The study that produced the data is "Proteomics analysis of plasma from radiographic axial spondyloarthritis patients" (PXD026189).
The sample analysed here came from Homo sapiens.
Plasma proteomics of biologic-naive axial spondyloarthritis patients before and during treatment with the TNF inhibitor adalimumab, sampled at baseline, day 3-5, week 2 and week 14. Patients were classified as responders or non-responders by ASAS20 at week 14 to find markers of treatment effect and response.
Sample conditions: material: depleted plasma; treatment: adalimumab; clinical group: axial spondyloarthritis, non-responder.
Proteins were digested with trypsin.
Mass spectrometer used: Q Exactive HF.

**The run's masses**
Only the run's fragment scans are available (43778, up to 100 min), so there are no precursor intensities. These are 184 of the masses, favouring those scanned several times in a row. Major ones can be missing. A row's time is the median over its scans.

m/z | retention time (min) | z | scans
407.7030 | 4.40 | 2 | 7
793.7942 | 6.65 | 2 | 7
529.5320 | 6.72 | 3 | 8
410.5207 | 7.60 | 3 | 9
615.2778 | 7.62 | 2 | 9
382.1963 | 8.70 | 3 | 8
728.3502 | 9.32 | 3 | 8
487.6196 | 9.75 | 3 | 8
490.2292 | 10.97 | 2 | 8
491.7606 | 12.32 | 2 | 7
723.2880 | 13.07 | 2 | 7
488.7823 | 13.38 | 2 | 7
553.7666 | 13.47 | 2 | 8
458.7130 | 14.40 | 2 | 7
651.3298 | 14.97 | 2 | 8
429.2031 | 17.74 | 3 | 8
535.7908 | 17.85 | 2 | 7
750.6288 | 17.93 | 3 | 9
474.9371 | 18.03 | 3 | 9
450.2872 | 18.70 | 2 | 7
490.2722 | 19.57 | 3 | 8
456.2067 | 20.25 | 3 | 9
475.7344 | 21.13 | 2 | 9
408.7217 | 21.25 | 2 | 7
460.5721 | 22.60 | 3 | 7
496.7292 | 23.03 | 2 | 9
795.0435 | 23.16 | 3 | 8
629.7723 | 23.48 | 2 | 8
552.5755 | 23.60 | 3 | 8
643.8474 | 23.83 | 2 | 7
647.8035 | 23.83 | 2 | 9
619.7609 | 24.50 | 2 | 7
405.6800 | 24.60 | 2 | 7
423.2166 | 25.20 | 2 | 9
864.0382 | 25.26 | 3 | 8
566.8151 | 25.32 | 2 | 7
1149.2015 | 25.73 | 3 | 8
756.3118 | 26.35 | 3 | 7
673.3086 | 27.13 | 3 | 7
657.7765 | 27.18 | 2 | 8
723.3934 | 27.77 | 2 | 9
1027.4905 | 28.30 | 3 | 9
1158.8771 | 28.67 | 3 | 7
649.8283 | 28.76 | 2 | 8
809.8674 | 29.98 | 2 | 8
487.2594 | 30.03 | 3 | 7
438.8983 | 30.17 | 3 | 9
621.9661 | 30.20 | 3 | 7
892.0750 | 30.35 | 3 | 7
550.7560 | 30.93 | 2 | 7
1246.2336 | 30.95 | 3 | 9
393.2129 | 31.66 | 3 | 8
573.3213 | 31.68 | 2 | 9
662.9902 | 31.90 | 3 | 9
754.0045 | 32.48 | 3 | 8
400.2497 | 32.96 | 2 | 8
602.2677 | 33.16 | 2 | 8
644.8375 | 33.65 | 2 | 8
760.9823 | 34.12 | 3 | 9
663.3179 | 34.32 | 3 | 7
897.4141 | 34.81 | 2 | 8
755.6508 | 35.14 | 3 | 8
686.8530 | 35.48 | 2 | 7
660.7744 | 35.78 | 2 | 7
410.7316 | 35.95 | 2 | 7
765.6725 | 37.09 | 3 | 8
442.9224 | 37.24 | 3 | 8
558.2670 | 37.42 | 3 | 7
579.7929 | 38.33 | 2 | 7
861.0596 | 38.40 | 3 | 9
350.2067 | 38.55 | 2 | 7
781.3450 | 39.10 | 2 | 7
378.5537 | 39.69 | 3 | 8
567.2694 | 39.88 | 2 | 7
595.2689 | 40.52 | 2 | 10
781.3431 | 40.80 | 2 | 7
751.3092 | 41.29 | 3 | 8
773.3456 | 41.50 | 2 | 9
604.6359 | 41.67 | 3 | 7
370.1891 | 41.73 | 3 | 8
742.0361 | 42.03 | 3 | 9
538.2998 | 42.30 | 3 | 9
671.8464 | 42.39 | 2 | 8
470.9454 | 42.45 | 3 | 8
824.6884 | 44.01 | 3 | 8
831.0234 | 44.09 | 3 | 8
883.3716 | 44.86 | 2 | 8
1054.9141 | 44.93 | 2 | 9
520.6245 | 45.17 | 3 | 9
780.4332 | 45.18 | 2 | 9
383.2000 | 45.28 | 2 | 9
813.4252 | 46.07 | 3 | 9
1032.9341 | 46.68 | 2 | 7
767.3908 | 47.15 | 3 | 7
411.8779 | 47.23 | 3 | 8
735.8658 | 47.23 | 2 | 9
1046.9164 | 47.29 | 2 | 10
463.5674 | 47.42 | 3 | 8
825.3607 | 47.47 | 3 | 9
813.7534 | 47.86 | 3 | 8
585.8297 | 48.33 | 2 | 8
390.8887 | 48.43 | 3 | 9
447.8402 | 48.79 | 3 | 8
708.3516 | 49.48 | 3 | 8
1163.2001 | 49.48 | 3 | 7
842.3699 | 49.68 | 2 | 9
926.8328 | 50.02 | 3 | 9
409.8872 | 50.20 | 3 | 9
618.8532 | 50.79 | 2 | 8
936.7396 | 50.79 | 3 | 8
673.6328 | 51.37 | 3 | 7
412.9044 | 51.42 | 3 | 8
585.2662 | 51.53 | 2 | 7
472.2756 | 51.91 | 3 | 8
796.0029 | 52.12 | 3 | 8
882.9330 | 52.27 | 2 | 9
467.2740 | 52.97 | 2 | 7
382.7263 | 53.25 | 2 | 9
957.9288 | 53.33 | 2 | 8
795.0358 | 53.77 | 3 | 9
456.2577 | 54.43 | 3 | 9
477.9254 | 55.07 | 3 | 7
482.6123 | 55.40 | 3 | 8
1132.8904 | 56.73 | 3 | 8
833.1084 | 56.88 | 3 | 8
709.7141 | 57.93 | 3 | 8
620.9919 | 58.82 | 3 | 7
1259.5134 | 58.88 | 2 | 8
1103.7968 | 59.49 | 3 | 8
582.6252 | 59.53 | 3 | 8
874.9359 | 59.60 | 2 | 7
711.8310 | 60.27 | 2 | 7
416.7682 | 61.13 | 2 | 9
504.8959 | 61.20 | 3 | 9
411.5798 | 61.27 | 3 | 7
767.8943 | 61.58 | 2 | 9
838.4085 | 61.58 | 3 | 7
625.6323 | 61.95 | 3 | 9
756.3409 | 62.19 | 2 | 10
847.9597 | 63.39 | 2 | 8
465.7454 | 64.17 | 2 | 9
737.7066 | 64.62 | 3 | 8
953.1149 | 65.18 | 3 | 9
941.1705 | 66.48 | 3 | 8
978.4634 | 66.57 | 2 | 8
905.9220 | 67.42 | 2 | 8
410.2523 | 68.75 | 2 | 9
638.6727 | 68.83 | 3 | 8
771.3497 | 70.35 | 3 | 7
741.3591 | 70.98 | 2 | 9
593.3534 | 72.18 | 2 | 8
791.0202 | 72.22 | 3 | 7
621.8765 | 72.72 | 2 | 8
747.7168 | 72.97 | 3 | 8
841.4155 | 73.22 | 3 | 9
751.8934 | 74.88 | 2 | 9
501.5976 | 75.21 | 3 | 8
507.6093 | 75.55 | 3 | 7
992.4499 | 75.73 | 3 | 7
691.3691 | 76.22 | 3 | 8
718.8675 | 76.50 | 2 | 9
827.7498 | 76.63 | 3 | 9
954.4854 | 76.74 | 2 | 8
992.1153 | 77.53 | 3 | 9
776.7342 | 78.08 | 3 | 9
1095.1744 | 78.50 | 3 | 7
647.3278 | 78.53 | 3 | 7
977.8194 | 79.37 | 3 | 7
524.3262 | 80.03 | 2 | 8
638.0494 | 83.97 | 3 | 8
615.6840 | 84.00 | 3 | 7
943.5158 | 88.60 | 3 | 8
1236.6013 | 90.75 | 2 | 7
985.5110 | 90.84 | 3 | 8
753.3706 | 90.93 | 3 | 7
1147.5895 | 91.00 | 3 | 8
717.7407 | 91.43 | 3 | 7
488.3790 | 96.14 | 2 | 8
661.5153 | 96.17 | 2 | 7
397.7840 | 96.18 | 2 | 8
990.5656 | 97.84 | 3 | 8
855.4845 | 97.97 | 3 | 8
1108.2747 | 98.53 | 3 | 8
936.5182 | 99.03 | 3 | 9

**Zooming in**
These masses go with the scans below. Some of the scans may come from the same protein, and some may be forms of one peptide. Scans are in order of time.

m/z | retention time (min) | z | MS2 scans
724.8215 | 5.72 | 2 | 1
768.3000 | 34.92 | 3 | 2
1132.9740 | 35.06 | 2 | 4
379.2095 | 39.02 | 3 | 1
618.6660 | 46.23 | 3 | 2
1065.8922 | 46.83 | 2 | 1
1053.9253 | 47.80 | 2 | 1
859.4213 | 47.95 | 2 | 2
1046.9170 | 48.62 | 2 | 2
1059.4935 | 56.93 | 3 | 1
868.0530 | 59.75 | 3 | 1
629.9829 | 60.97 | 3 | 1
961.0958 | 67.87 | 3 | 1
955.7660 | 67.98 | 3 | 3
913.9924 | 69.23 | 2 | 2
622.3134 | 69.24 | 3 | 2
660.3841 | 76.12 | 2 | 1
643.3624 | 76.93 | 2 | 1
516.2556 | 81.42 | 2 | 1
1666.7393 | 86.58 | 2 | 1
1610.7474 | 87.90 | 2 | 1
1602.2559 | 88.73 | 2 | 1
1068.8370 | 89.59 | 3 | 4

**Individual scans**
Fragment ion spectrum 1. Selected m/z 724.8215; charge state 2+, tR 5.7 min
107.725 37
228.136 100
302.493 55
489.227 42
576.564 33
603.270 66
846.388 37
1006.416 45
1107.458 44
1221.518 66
Identified fragments: {"489.23": "y4", "603.27": "y5", "1006.42": "y8", "1221.52": "y10", "228.14": "b2", "846.39": "b7"}
Best hit: VQNTC(cam)KDNPC(cam)GR
Est. probability: 90%

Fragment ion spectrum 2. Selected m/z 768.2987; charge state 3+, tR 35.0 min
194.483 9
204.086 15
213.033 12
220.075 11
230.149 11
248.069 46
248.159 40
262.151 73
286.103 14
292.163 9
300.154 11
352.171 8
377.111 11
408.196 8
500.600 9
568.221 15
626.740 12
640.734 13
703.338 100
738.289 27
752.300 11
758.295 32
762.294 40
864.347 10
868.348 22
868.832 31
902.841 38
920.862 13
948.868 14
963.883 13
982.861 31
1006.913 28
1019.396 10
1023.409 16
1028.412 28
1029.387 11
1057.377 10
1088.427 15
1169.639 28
Identified fragments: none made
Best hit: unidentified

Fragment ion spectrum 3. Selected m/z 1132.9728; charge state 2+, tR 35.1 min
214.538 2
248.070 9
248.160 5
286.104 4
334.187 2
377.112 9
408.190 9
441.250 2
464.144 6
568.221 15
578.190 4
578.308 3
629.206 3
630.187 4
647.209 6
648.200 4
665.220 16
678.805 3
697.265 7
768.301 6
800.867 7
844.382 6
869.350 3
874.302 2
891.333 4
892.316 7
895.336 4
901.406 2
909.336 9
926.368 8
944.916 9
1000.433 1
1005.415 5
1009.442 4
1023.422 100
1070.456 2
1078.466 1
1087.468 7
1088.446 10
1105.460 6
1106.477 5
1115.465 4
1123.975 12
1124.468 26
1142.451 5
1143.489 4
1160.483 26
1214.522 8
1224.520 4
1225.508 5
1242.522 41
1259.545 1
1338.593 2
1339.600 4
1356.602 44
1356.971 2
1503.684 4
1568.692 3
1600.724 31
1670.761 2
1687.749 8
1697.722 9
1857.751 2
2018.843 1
Identified fragments: {"248.16": "y2", "408.19": "y3", "568.22": "y4", "697.27": "y5", "768.30": "y6", "869.35": "y7", "926.37": "y8", "1023.42": "y9", "1160.48": "y10", "1259.55": "y11", "1356.60": "y12", "678.81": "y12^2+", "1503.68": "y13", "1600.72": "y14", "800.87": "y14^2+", "1687.75": "y15", "844.38": "y15^2+", "901.41": "y16^2+", "944.92": "y17^2+", "1009.44": "y18^2+", "248.07": "b2", "377.11": "b3", "464.14": "b4", "578.19": "b5", "665.22": "b6", "909.34": "b8", "1105.46": "b10", "1242.52": "b11", "1568.69": "b15", "1697.72": "b16", "1857.75": "b17", "1005.42": "y9-H2O", "1338.59": "y12-H2O", "1000.43": "y18-H2O^2+", "647.21": "b6-H2O", "648.20": "b6-NH3", "891.33": "b8-H2O", "892.32": "b8-NH3", "1088.45": "b10-NH3", "1224.52": "b11-H2O", "1214.52": "a11", "1123.98": "precursor-H2O^2+", "1124.47": "precursor-NH3^2+", "334.19": "PVH internal", "441.25": "PFPV internal", "578.31": "PFPVH internal"}
Best hit: SC(cam)ESNSPFPVHPGTAEC(cam)C(cam)TK
Est. probability: 99%

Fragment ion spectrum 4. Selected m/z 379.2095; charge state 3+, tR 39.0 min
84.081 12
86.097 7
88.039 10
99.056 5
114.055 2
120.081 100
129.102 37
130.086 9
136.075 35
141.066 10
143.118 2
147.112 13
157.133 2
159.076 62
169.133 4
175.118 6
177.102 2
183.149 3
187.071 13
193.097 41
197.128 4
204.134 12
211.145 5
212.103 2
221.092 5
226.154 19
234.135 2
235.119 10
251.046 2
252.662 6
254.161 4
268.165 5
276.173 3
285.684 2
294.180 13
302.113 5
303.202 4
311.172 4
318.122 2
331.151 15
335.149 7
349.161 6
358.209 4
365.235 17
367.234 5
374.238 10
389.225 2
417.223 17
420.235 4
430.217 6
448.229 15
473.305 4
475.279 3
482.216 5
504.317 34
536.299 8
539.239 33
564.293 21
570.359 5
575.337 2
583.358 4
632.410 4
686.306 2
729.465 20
Identified fragments: {"147.11": "y1", "294.18": "y2", "204.13": "y3^2+", "504.32": "y4", "252.66": "y4^2+", "632.41": "y5", "729.47": "y6", "365.24": "y6^2+", "475.28": "y8^2+", "187.07": "b2", "129.10": "y1-H2O", "130.09": "y1-NH3", "88.04": "a1", "159.08": "a2", "183.15": "PI-CO internal", "193.10": "GY-CO internal", "211.15": "PI internal", "221.09": "GY internal", "226.15": "PK internal", "358.21": "PIF internal", "583.36": "PKPIF internal", "84.08": "imm. K-NH3", "86.10": "imm. L/I", "120.08": "imm. F", "136.08": "imm. Y"}
Best hit: DAGYPKPIFK
Est. probability: 99%
Probably mixed in: HPNVFGFC(cam)R (3+), giving y1 175.12, b2 235.12, y2 335.15, b3 349.16, b4 448.23, y3 482.22, y4 539.24, y5 686.31

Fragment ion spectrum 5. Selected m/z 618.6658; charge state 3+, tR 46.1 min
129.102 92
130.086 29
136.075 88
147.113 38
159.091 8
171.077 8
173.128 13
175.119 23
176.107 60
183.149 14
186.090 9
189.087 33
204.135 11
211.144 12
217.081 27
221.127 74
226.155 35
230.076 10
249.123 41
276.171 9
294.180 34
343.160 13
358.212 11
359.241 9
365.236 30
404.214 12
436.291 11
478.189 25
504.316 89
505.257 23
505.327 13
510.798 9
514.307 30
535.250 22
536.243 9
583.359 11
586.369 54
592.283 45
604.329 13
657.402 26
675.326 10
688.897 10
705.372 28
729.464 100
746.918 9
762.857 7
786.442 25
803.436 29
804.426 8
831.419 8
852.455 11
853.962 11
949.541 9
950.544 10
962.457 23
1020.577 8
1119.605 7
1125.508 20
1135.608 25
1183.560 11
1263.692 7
Against scan 4, this peptide measures about 718.37 Da heavier. The peaks in common include that scan's y1, y2, y3^2+, y4, y6 and y6^2+.
Identified fragments: {"147.11": "y1", "294.18": "y2", "204.14": "y3^2+", "504.32": "y4", "729.46": "y6", "365.24": "y6^2+", "949.54": "y8", "1020.58": "y9", "510.80": "y9^2+", "1135.61": "y10", "1263.69": "y11", "688.90": "y12^2+", "803.44": "y14^2+", "853.96": "y15^2+", "249.12": "b2", "478.19": "b4", "962.46": "b9", "1125.51": "b10", "129.10": "y1-H2O", "130.09": "y1-NH3", "276.17": "y2-H2O", "221.13": "a2", "183.15": "PI-CO internal", "211.14": "PI internal", "226.16": "PK internal", "230.08": "ND internal", "343.16": "NDI internal", "358.21": "PIF internal", "436.29": "PKPI internal", "583.36": "PKPIF internal", "136.08": "imm. Y", "950.54": "y8 isotope"}
Best hit: FTNDIKDAGYPKPIFK
Est. probability: 99%
Probably mixed in: SEETKENEGFTVTAEGK (3+), giving b2 217.08, y4 404.21, y5 505.26, y6 604.33, y7 705.37

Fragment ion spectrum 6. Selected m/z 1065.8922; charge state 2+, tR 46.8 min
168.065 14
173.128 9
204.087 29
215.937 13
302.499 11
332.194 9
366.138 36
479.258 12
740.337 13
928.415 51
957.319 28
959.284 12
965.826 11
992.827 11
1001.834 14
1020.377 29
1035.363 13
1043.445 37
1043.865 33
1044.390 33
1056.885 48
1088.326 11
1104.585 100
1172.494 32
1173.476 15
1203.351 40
Identified fragments: {"332.19": "y3", "479.26": "y4", "740.34": "y6", "928.42": "y8", "1043.45": "y9", "1172.49": "y10", "965.83": "y16^2+", "959.28": "b8", "1088.33": "b9", "1203.35": "b10", "957.32": "y16-NH3^2+", "173.13": "a2", "1056.89": "precursor-H2O^2+"}
Best hit: SLGEC(cam)C(cam)DVEDSTTC(cam)FNAK with a calcium ion in place of two protons (+37.947 Da) (unlocalised)
Est. probability: 40%

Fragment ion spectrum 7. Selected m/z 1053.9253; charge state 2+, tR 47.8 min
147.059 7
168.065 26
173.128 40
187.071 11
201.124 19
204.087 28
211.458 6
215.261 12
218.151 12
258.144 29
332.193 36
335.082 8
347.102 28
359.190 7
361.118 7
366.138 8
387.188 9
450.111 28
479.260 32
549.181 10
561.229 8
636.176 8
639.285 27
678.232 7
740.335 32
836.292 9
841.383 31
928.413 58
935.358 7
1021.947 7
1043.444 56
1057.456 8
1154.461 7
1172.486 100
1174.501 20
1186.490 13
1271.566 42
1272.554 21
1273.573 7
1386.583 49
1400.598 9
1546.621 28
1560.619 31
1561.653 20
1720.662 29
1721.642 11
Identified fragments: {"218.15": "y2", "332.19": "y3", "479.26": "y4", "639.29": "y5", "740.34": "y6", "841.38": "y7", "928.41": "y8", "1043.44": "y9", "1172.49": "y10", "1271.57": "y11", "1386.58": "y12", "1546.62": "y13", "1720.66": "y14", "201.12": "b2", "258.14": "b3", "387.19": "b4", "561.23": "b5", "836.29": "b7", "935.36": "b8", "1154.46": "y10-H2O", "173.13": "a2", "359.19": "a4", "187.07": "GE internal", "335.08": "C(pam)C(cam) internal", "361.12": "GEC(pam) internal", "450.11": "C(pam)C(cam)D internal", "549.18": "C(pam)C(cam)DV internal"}
Best hit: SLGEC(pam)C(cam)DVEDSTTC(cam)FNAK
Est. probability: 90%

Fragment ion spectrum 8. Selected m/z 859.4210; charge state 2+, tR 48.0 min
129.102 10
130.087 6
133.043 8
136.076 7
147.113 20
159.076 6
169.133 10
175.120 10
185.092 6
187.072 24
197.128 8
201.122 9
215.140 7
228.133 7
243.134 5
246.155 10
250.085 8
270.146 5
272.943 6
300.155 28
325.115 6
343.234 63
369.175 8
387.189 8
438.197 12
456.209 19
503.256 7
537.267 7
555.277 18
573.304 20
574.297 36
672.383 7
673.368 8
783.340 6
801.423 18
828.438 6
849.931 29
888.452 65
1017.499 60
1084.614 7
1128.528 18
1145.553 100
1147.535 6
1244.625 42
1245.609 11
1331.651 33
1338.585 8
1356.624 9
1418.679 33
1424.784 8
Identified fragments: {"175.12": "y1", "246.16": "y2", "503.26": "y4", "574.30": "y5", "673.37": "y6", "801.42": "y7", "888.45": "y8", "1017.50": "y9", "1145.55": "y10", "1244.63": "y11", "1331.65": "y12", "1418.68": "y13", "187.07": "b2", "300.16": "b3", "387.19": "b4", "1128.53": "y10-NH3", "369.18": "b4-H2O", "456.21": "b5-H2O", "555.28": "b6-H2O", "159.08": "a2", "201.12": "LS internal", "228.13": "VQ internal"}
Best hit: DALSSVQESQVAQQ(deam)AR
Est. probability: 55%
Alternative assignments: DALSSVQESQVAQ(deam)QAR - 40%

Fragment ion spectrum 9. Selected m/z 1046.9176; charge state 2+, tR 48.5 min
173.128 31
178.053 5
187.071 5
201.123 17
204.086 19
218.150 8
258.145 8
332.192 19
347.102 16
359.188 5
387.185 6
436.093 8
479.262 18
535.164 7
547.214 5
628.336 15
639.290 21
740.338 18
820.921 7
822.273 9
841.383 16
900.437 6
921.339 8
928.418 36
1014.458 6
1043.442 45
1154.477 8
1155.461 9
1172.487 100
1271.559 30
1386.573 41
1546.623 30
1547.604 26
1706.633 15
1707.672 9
Relative to scan 7, this peptide measures about 14.02 Da lighter. Shared peaks include scan 7's y6, y7, y8, y9, y10, y11, y12 and y13. Shifted by that mass: that scan's b5 to 547.21, b7 to 822.27, b8 to 921.34, y14 to 1706.63.
Identified fragments: {"218.15": "y2", "332.19": "y3", "479.26": "y4", "639.29": "y5", "740.34": "y6", "841.38": "y7", "928.42": "y8", "1043.44": "y9", "1172.49": "y10", "1271.56": "y11", "1386.57": "y12", "1546.62": "y13", "1706.63": "y14", "201.12": "b2", "258.15": "b3", "387.19": "b4", "547.21": "b5", "822.27": "b7", "921.34": "b8", "1154.48": "y10-H2O", "1155.46": "y10-NH3", "173.13": "a2", "187.07": "GE internal", "347.10": "GEC(cam) internal", "436.09": "C(cam)C(cam)D internal", "535.16": "C(cam)C(cam)DV internal"}
Best hit: SLGEC(cam)C(cam)DVEDSTTC(cam)FNAK
Est. probability: 99%

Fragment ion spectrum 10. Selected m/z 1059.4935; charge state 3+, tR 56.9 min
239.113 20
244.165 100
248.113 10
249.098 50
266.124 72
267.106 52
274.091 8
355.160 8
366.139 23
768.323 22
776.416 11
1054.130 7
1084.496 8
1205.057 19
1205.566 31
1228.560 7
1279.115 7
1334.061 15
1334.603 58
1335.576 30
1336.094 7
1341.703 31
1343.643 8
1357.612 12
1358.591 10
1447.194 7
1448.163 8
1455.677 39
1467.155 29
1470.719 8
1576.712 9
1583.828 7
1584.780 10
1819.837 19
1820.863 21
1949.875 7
Identified fragments: {"244.17": "y2", "1819.84": "y15", "1205.06": "y20^2+", "1455.68": "y24^2+", "267.11": "b2", "768.32": "b6", "1228.56": "b10", "1357.61": "b11", "1467.16": "b24^2+", "1334.60": "y22-NH3^2+", "1447.19": "y24-NH3^2+", "249.10": "b2-H2O", "239.11": "a2", "355.16": "Q(deam)PQ internal", "1205.57": "y20^2+ isotope"}
Best hit: HQ(deam)PQEFPTYVEPTNDEIC(cam)EAFRKDPK
Est. probability: 30%
Alternative assignments: HQPQ(deam)EFPTYVEPTNDEIC(cam)EAFRKDPK - 25%

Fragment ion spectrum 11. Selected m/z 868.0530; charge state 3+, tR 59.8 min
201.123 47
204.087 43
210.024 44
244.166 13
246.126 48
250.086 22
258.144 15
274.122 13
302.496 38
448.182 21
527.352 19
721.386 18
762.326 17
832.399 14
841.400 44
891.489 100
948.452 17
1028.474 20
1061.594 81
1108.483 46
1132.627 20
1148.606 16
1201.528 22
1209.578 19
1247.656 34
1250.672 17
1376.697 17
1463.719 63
Compared with scan 9, this peptide measures about 509.32 Da heavier. Recurring here: scan 9's b2 and b3. Shifted by that mass: that scan's y5 to 1148.61 (y10 here).
Identified fragments: {"527.35": "y5", "1148.61": "y10", "841.40": "y15^2+", "948.45": "y17^2+", "1028.47": "y18^2+", "1108.48": "y19^2+", "201.12": "b2", "258.14": "b3", "832.40": "y15-H2O^2+"}
Best hit: SLGEC(cam)C(cam)DVEDSTTC(cam)FN(deam)AKGPLLK
Est. probability: 85%

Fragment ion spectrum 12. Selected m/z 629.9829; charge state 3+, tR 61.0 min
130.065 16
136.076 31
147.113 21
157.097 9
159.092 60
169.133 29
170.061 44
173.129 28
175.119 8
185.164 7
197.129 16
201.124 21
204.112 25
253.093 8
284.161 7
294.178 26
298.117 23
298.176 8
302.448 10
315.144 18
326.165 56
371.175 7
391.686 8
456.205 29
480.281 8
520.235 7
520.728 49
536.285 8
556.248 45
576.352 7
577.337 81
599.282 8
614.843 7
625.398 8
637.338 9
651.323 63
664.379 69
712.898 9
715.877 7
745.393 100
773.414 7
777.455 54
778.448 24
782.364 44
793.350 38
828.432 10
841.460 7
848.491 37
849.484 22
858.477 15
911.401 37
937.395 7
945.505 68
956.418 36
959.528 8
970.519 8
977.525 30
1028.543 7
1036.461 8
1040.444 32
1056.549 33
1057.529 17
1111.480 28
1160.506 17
Identified fragments: {"147.11": "y1", "294.18": "y2", "197.13": "y3^2+", "480.28": "y4", "577.34": "y5", "664.38": "y6", "777.46": "y7", "848.49": "y8", "977.53": "y9", "536.29": "b4", "651.32": "b5", "326.17": "b5^2+", "782.36": "b6", "391.69": "b6^2+", "911.40": "b7", "456.21": "b7^2+", "1040.44": "b8", "520.73": "b8^2+", "1111.48": "b9", "556.25": "b9^2+", "959.53": "y9-H2O", "173.13": "LS-CO internal", "201.12": "LS internal", "284.16": "PSV internal", "298.18": "LSP internal"}
Best hit: HRLEDMEQ(deam)ALSPSVFK
Est. probability: 99%

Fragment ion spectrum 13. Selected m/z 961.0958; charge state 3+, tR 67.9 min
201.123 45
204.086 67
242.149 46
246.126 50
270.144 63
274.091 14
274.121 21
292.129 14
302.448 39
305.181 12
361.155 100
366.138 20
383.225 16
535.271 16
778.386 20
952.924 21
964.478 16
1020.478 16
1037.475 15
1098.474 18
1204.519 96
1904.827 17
Identified fragments: {"305.18": "y3", "535.27": "y5", "1037.48": "y10", "1904.83": "y18", "952.92": "y18^2+", "1098.47": "y21^2+", "1204.52": "y23^2+", "201.12": "b2", "361.16": "b3", "246.13": "C(cam)L-CO internal", "274.12": "C(cam)L internal", "292.13": "GSF internal"}
Best hit: TVC(cam)LPDGSFPSGSEC(cam)HISGW(ox)GVTETGK
Est. probability: 35%

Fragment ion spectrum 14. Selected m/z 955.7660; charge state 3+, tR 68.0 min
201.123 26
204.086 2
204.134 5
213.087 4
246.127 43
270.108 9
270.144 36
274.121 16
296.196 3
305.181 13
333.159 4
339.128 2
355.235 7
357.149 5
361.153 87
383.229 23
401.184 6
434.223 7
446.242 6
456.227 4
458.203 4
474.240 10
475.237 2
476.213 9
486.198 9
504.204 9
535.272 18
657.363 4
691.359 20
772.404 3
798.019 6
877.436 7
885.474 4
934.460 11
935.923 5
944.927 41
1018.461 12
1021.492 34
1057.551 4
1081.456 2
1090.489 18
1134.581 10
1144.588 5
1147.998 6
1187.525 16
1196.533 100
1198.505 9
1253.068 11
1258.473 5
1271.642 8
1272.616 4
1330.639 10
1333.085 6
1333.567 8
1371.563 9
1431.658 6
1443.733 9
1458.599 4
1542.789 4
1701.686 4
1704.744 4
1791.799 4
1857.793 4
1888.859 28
Identified fragments: {"204.13": "y2", "305.18": "y3", "434.22": "y4", "535.27": "y5", "691.36": "y7", "877.44": "y8", "934.46": "y9", "1021.49": "y10", "1134.58": "y11", "1271.64": "y12", "1431.66": "y13", "1704.74": "y16", "1791.80": "y17", "1888.86": "y18", "944.93": "y18^2+", "1018.46": "y19^2+", "1090.49": "y21^2+", "1148.00": "y22^2+", "1196.53": "y23^2+", "1253.07": "y24^2+", "1333.09": "y25^2+", "201.12": "b2", "361.15": "b3", "474.24": "b4", "935.92": "y18-H2O^2+", "1187.53": "y23-H2O^2+", "456.23": "b4-H2O", "333.16": "a3", "446.24": "a4", "213.09": "PD internal", "246.13": "C(cam)L-CO internal", "270.11": "PDG internal", "274.12": "C(cam)L internal", "486.20": "C(cam)LPD internal", "504.20": "PDGSF internal"}
Best hit: TVC(cam)LPDGSFPSGSEC(cam)HISGWGVTETGK
Est. probability: 99%

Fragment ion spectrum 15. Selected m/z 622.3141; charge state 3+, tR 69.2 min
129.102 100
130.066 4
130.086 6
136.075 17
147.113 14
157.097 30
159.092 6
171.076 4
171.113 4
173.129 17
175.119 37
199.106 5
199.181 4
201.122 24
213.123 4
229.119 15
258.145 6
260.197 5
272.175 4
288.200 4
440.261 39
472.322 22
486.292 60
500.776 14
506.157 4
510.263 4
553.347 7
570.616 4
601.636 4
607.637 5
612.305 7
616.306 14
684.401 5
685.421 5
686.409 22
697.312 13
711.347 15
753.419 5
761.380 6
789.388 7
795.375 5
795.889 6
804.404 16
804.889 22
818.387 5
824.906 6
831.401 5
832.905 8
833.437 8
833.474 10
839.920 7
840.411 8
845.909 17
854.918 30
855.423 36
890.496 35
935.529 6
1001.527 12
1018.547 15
Identified fragments: {"175.12": "y1", "288.20": "y2", "472.32": "y4", "711.35": "y12^2+", "804.40": "y14^2+", "854.92": "y15^2+", "157.10": "b2", "258.15": "b3", "697.31": "b13^2+", "845.91": "b16^2+", "795.89": "y14-NH3^2+", "612.31": "b12-NH3^2+", "129.10": "a2", "616.31": "precursor-H2O^3+", "855.42": "y15^2+ isotope"}
Best hit: GVTSVSQIFHSPDLAIR with a potassium ion in place of a proton (+37.956 Da); the site is not settled
Est. probability: 30%

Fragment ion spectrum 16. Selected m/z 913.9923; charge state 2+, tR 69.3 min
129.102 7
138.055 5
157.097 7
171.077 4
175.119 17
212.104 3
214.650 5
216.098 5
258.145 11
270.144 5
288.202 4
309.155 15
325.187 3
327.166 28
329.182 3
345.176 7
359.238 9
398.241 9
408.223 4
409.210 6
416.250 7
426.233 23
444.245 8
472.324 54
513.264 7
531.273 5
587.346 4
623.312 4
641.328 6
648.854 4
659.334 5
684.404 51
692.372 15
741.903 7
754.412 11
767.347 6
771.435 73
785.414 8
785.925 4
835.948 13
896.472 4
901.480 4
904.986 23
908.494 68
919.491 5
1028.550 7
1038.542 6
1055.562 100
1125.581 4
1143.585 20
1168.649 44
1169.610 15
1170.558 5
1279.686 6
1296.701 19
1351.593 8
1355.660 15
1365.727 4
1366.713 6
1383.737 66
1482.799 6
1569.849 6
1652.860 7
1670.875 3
Identified fragments: {"175.12": "y1", "288.20": "y2", "359.24": "y3", "472.32": "y4", "587.35": "y5", "684.40": "y6", "771.44": "y7", "908.49": "y8", "1055.56": "y9", "1168.65": "y10", "1296.70": "y11", "648.85": "y11^2+", "1383.74": "y12", "692.37": "y12^2+", "1482.80": "y13", "741.90": "y13^2+", "1569.85": "y14", "785.41": "y14^2+", "1670.88": "y15", "835.95": "y15^2+", "157.10": "b2", "258.15": "b3", "345.18": "b4", "444.25": "b5", "531.27": "b6", "659.33": "b7", "919.49": "b9", "1143.59": "b11", "1355.66": "b13", "1652.86": "b16", "1279.69": "y11-NH3", "1365.73": "y12-H2O", "1366.71": "y12-NH3", "327.17": "b4-H2O", "426.23": "b5-H2O", "513.26": "b6-H2O", "641.33": "b7-H2O", "754.41": "b8-H2O", "901.48": "b9-H2O", "1038.54": "b10-H2O", "1125.58": "b11-H2O", "129.10": "a2", "416.25": "a5", "904.99": "precursor-H2O^2+", "216.10": "SQ internal", "329.18": "SQI internal"}
Best hit: GVTSVSQIFHSPDLAIR
Est. probability: 99%

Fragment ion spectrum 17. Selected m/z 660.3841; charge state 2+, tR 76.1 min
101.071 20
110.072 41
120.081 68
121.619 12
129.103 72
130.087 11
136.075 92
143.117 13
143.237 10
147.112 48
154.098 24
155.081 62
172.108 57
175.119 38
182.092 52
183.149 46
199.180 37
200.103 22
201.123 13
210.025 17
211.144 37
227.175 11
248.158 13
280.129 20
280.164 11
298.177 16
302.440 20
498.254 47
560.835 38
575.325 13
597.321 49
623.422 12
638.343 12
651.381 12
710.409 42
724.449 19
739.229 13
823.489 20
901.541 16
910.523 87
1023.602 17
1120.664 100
Identified fragments: {"147.11": "y1", "248.16": "y2", "498.25": "y4", "597.32": "y5", "710.41": "y6", "823.49": "y7", "910.52": "y8", "1023.60": "y9", "1120.66": "y10", "560.84": "y10^2+", "200.10": "b2", "129.10": "y1-H2O", "130.09": "y1-NH3", "182.09": "b2-H2O", "280.13": "b3-NH3", "101.07": "a1", "172.11": "a2", "651.38": "precursor-H2O^2+", "183.15": "PL-CO internal", "199.18": "LL-CO internal", "201.12": "LS internal", "211.14": "PL internal", "227.18": "LL internal", "280.16": "PLS-H2O internal", "298.18": "PLS internal", "136.08": "imm. Y"}
Best hit: QAPLSLLVSYTK
Est. probability: 99%

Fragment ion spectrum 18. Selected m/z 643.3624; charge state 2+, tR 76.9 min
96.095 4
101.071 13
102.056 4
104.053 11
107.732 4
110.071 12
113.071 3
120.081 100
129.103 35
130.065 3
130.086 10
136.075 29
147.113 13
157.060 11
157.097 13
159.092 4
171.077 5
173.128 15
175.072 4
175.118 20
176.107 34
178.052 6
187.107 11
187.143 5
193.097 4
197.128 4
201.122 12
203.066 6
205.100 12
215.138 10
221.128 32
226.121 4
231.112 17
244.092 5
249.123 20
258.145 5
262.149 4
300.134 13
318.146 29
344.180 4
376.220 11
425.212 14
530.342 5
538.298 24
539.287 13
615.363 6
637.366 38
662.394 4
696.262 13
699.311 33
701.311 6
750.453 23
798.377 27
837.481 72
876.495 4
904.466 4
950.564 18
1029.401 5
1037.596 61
Identified fragments: {"175.12": "y1", "262.15": "y2", "425.21": "y3", "538.30": "y4", "637.37": "y5", "750.45": "y6", "837.48": "y7", "950.56": "y8", "1037.60": "y9", "249.12": "b2", "231.11": "b2-H2O", "318.15": "b3-H2O", "221.13": "a2", "173.13": "SL-CO internal", "201.12": "SL internal", "376.22": "VLY internal", "120.08": "imm. F", "136.08": "imm. Y"}
Best hit: FTSLSLVLYSR
Est. probability: 99%

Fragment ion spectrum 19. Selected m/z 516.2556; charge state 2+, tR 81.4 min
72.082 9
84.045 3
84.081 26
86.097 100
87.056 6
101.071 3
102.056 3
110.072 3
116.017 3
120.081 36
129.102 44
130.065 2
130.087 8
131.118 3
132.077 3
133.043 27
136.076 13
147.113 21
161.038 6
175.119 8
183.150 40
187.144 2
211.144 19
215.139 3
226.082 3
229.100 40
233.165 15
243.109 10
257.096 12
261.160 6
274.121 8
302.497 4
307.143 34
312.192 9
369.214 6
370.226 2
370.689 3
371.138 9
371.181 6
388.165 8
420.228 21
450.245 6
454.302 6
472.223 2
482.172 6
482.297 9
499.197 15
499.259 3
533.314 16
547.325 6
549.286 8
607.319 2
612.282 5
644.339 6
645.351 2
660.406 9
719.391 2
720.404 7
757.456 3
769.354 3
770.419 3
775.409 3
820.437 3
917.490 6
Identified fragments: {"147.11": "y1", "307.14": "y2", "420.23": "y3", "533.31": "y4", "644.34": "y5", "274.12": "b2", "388.17": "b3", "499.20": "b4", "612.28": "b5", "129.10": "y1-H2O", "130.09": "y1-NH3", "371.18": "y6-NH3^2+", "371.14": "b3-NH3", "482.17": "b4-NH3", "133.04": "a1", "226.08": "NQ(-nh3) internal", "84.08": "imm. K-NH3", "86.10": "imm. L/I", "87.06": "imm. N"}
Best hit: C(cam)INQ(-nh3)LLC(cam)K
Est. probability: 70%
Alternative assignments: C(cam)IN(-nh3)QLLC(cam)K - 5%

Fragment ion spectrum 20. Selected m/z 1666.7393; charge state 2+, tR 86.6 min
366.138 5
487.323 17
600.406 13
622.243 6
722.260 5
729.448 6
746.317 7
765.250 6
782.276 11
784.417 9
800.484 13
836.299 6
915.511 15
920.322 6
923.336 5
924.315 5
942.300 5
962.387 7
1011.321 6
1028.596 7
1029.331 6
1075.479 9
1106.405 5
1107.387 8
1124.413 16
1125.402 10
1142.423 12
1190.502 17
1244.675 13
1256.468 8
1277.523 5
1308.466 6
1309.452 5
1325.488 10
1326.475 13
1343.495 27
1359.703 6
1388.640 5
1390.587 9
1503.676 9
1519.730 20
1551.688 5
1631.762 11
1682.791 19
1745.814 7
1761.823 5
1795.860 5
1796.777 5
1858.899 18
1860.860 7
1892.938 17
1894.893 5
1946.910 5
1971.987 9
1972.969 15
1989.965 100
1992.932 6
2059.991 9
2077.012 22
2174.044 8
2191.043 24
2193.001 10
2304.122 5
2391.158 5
Identified fragments: {"487.32": "y4", "600.41": "y5", "729.45": "y6", "800.48": "y7", "915.51": "y8", "1028.60": "y9", "1244.68": "y11", "1359.70": "y12", "1519.73": "y13", "1682.79": "y14", "1795.86": "y15", "1892.94": "y16", "1989.97": "y17", "2077.01": "y18", "2191.04": "y19", "2304.12": "y20", "2391.16": "y21", "622.24": "b6", "782.28": "b7", "942.30": "b8", "1029.33": "b9", "1142.42": "b10", "1256.47": "b11", "1343.50": "b12", "1971.99": "y17-H2O", "1972.97": "y17-NH3", "2059.99": "y18-NH3", "2174.04": "y19-NH3", "765.25": "b7-NH3", "1011.32": "b9-H2O", "1124.41": "b10-H2O", "1125.40": "b10-NH3", "1325.49": "b12-H2O", "1326.48": "b12-NH3", "746.32": "PPLYC(cam)D internal"}
Best hit: SDFASNC(cam)C(cam)SINSPPLYC(cam)DSEIDAELKNIL
Est. probability: 99%

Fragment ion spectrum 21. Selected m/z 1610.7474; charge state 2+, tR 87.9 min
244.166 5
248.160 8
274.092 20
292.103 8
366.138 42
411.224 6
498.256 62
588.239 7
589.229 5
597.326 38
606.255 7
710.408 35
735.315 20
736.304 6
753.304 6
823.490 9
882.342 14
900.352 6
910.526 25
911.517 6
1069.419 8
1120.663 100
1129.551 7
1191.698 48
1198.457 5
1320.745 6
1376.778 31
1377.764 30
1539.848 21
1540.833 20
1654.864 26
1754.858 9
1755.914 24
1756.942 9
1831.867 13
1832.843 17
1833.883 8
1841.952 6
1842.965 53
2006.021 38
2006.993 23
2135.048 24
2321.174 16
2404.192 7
Relative to scan 17, the neutral mass is about 1900.73 Da heavier. Shared peaks include scan 17's y2, y4, y5, y6, y7, y8 and y10.
Identified fragments: {"248.16": "y2", "411.22": "y3", "498.26": "y4", "597.33": "y5", "710.41": "y6", "823.49": "y7", "910.53": "y8", "1120.66": "y10", "1191.70": "y11", "1320.75": "y12", "1377.76": "y13", "1540.83": "y14", "1654.86": "y15", "1755.91": "y16", "1842.97": "y17", "2006.02": "y18", "2135.05": "y19", "606.26": "b5", "900.35": "b7", "588.24": "b5-H2O", "589.23": "b5-NH3", "735.32": "b6-H2O", "736.30": "b6-NH3", "882.34": "b7-H2O", "1069.42": "b8-NH3", "1198.46": "b9-NH3"}
Best hit: EYANQFM(ox)WEYSTNYGQ(deam)APLSLLVSYTK
Est. probability: 90%
Alternative assignments: EYANQFM(ox)WEYSTN(deam)YGQAPLSLLVSYTK - 10%

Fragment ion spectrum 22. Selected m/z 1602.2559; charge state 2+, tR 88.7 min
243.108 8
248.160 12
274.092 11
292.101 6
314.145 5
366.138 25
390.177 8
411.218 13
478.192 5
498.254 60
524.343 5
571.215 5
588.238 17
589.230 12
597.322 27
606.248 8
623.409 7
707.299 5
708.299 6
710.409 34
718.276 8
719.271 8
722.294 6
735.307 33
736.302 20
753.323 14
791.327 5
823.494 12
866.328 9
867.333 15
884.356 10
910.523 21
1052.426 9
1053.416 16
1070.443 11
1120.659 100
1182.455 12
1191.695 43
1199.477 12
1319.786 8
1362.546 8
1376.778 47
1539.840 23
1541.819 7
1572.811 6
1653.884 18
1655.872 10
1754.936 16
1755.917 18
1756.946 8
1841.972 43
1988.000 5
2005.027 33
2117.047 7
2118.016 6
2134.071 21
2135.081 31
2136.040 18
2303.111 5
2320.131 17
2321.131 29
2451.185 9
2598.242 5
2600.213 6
Against scan 17, the neutral mass is about 1883.74 Da heavier. Shared peaks include scan 17's y2, y4, y5, y6, y7, y8 and y10.
Identified fragments: {"248.16": "y2", "411.22": "y3", "498.25": "y4", "597.32": "y5", "710.41": "y6", "823.49": "y7", "910.52": "y8", "1120.66": "y10", "1191.70": "y11", "1376.78": "y13", "1539.84": "y14", "1653.88": "y15", "1754.94": "y16", "1841.97": "y17", "2005.03": "y18", "2134.07": "y19", "2320.13": "y20", "2451.19": "y21", "2598.24": "y22", "478.19": "b4", "606.25": "b5", "753.32": "b6", "884.36": "b7", "1070.44": "b8", "1199.48": "b9", "1362.55": "b10", "1988.00": "y18-NH3", "2117.05": "y19-NH3", "2303.11": "y20-NH3", "588.24": "b5-H2O", "589.23": "b5-NH3", "735.31": "b6-H2O", "736.30": "b6-NH3", "867.33": "b7-NH3", "1052.43": "b8-H2O", "1053.42": "b8-NH3", "1182.46": "b9-NH3", "243.11": "NQ internal", "314.15": "ANQ internal", "390.18": "NQF internal", "524.34": "PLSLL internal", "623.41": "PLSLLV internal", "2135.08": "y19 isotope", "2321.13": "y20 isotope"}
Best hit: EYANQFMWEYSTNYGQAPLSLLVSYTK
Est. probability: 99%

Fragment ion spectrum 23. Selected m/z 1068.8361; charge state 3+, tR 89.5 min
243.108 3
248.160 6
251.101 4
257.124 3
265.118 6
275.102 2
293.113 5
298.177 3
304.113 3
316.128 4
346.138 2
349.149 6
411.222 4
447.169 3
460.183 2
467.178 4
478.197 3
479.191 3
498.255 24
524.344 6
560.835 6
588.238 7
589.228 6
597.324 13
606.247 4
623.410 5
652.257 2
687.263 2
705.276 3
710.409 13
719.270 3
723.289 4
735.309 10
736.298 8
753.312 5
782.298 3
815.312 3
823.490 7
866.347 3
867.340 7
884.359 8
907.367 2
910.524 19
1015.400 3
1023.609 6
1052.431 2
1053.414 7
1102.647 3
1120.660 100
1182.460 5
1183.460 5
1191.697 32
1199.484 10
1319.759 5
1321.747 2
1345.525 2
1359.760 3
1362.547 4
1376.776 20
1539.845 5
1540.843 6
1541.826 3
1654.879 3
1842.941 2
Against scan 22, this peptide measures about 0.99 Da heavier. Recurring here: scan 22's y5, y6, y7, y8, y10, y11, y13 and y14. Moved by the same mass: that scan's y15 to 1654.88, y17 to 1842.94.
Identified fragments: {"248.16": "y2", "411.22": "y3", "498.26": "y4", "597.32": "y5", "710.41": "y6", "823.49": "y7", "910.52": "y8", "1023.61": "y9", "1120.66": "y10", "560.84": "y10^2+", "1191.70": "y11", "1319.76": "y12", "1376.78": "y13", "1539.85": "y14", "1654.88": "y15", "1842.94": "y17", "293.11": "b2", "478.20": "b4", "606.25": "b5", "753.31": "b6", "884.36": "b7", "1199.48": "b9", "1362.55": "b10", "1102.65": "y10-H2O", "1359.76": "y13-NH3", "275.10": "b2-H2O", "346.14": "b3-H2O", "460.18": "b4-H2O", "588.24": "b5-H2O", "589.23": "b5-NH3", "735.31": "b6-H2O", "736.30": "b6-NH3", "866.35": "b7-H2O", "867.34": "b7-NH3", "1052.43": "b8-H2O", "1053.41": "b8-NH3", "1182.46": "b9-NH3", "1345.53": "b10-NH3", "265.12": "a2", "243.11": "NQ internal", "251.10": "YS internal", "257.12": "GQA internal", "298.18": "PLS internal", "304.11": "STN(deam) internal", "316.13": "WE internal", "349.15": "YAN internal", "447.17": "MWE internal", "467.18": "YSTN(deam) internal", "479.19": "WEY internal", "524.34": "PLSLL internal", "623.41": "PLSLLV internal", "1183.46": "b9-NH3 isotope", "1540.84": "y14 isotope"}
Best hit: EYANQFMWEYSTN(deam)YGQAPLSLLVSYTK
Est. probability: 90%
Alternative assignments: EYANQFMWEYSTNYGQAPLSLLVSYTK at M+1 - 5%

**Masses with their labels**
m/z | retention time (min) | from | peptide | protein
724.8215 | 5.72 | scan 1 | VQNTC(cam)KDNPC(cam)GR | HABP2
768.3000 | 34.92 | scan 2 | no label | -
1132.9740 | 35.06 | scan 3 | SC(cam)ESNSPFPVHPGTAEC(cam)C(cam)TK | GC
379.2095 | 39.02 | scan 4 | DAGYPKPIFK | PRG4
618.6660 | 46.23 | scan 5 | FTNDIKDAGYPKPIFK | PRG4
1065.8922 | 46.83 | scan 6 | SLGEC(cam)C(cam)DVEDSTTC(cam)FNAK, carrying a calcium ion in place of two protons (+37.947 Da) at an undetermined site (only a guess) | GC, if the peptide is right
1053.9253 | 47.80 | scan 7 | SLGEC(pam)C(cam)DVEDSTTC(cam)FNAK | GC
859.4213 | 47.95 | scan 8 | DALSSVQESQVAQQ(deam)AR (site uncertain) | APOC3
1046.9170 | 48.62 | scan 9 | SLGEC(cam)C(cam)DVEDSTTC(cam)FNAK | GC
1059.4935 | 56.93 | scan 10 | HQ(deam)PQEFPTYVEPTNDEIC(cam)EAFRKDPK (only a guess) | GC, if the peptide is right
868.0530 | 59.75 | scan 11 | SLGEC(cam)C(cam)DVEDSTTC(cam)FN(deam)AKGPLLK | GC
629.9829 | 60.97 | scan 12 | HRLEDMEQ(deam)ALSPSVFK | SERPING1
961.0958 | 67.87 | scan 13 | TVC(cam)LPDGSFPSGSEC(cam)HISGW(ox)GVTETGK (only a guess) | HABP2, if the peptide is right
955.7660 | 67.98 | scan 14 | TVC(cam)LPDGSFPSGSEC(cam)HISGWGVTETGK | HABP2
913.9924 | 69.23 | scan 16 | GVTSVSQIFHSPDLAIR | SERPING1
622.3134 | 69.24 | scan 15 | GVTSVSQIFHSPDLAIR with a potassium ion in place of a proton (+37.956 Da) (unlocalised) (only a guess) | SERPING1, if the peptide is right
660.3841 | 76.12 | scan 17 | QAPLSLLVSYTK | GC
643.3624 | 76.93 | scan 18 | FTSLSLVLYSR | GC
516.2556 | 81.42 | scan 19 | C(cam)INQ(-nh3)LLC(cam)K (uncertain) | SELENOP, if the peptide is right
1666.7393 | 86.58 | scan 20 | SDFASNC(cam)C(cam)SINSPPLYC(cam)DSEIDAELKNIL | GC
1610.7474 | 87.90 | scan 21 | EYANQFM(ox)WEYSTNYGQ(deam)APLSLLVSYTK (site uncertain) | GC
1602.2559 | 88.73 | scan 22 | EYANQFMWEYSTNYGQAPLSLLVSYTK | GC
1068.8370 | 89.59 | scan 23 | EYANQFMWEYSTN(deam)YGQAPLSLLVSYTK | GC

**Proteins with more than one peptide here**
- Scans 1 and 14: 2 peptides of Factor VII-activating protease (HABP2, Q14520). These scans cover residues 111-122 and 433-459 of its 560 residues. Scan 13 may belong here too.
- Scans 3, 7, 9, 11, 17, 18, 20, 21, 22 and 23: 7 peptides of Vitamin D-binding protein (GC, P02774). These scans cover residues 40-50, 95-114, 154-180, 371-393 and 446-474 of its 474 residues. Scans 6 and 10 may belong here too.
- Scans 4 and 5: 2 peptides of Proteoglycan 4 (PRG4, Q92954). These scans cover residues 1219-1234 of its 1404 residues.
- Scans 12 and 16: 2 peptides of Plasma protease C1 inhibitor (SERPING1, P05155). These scans cover residues 217-233 and 365-380 of its 500 residues. Scan 15 may belong here too.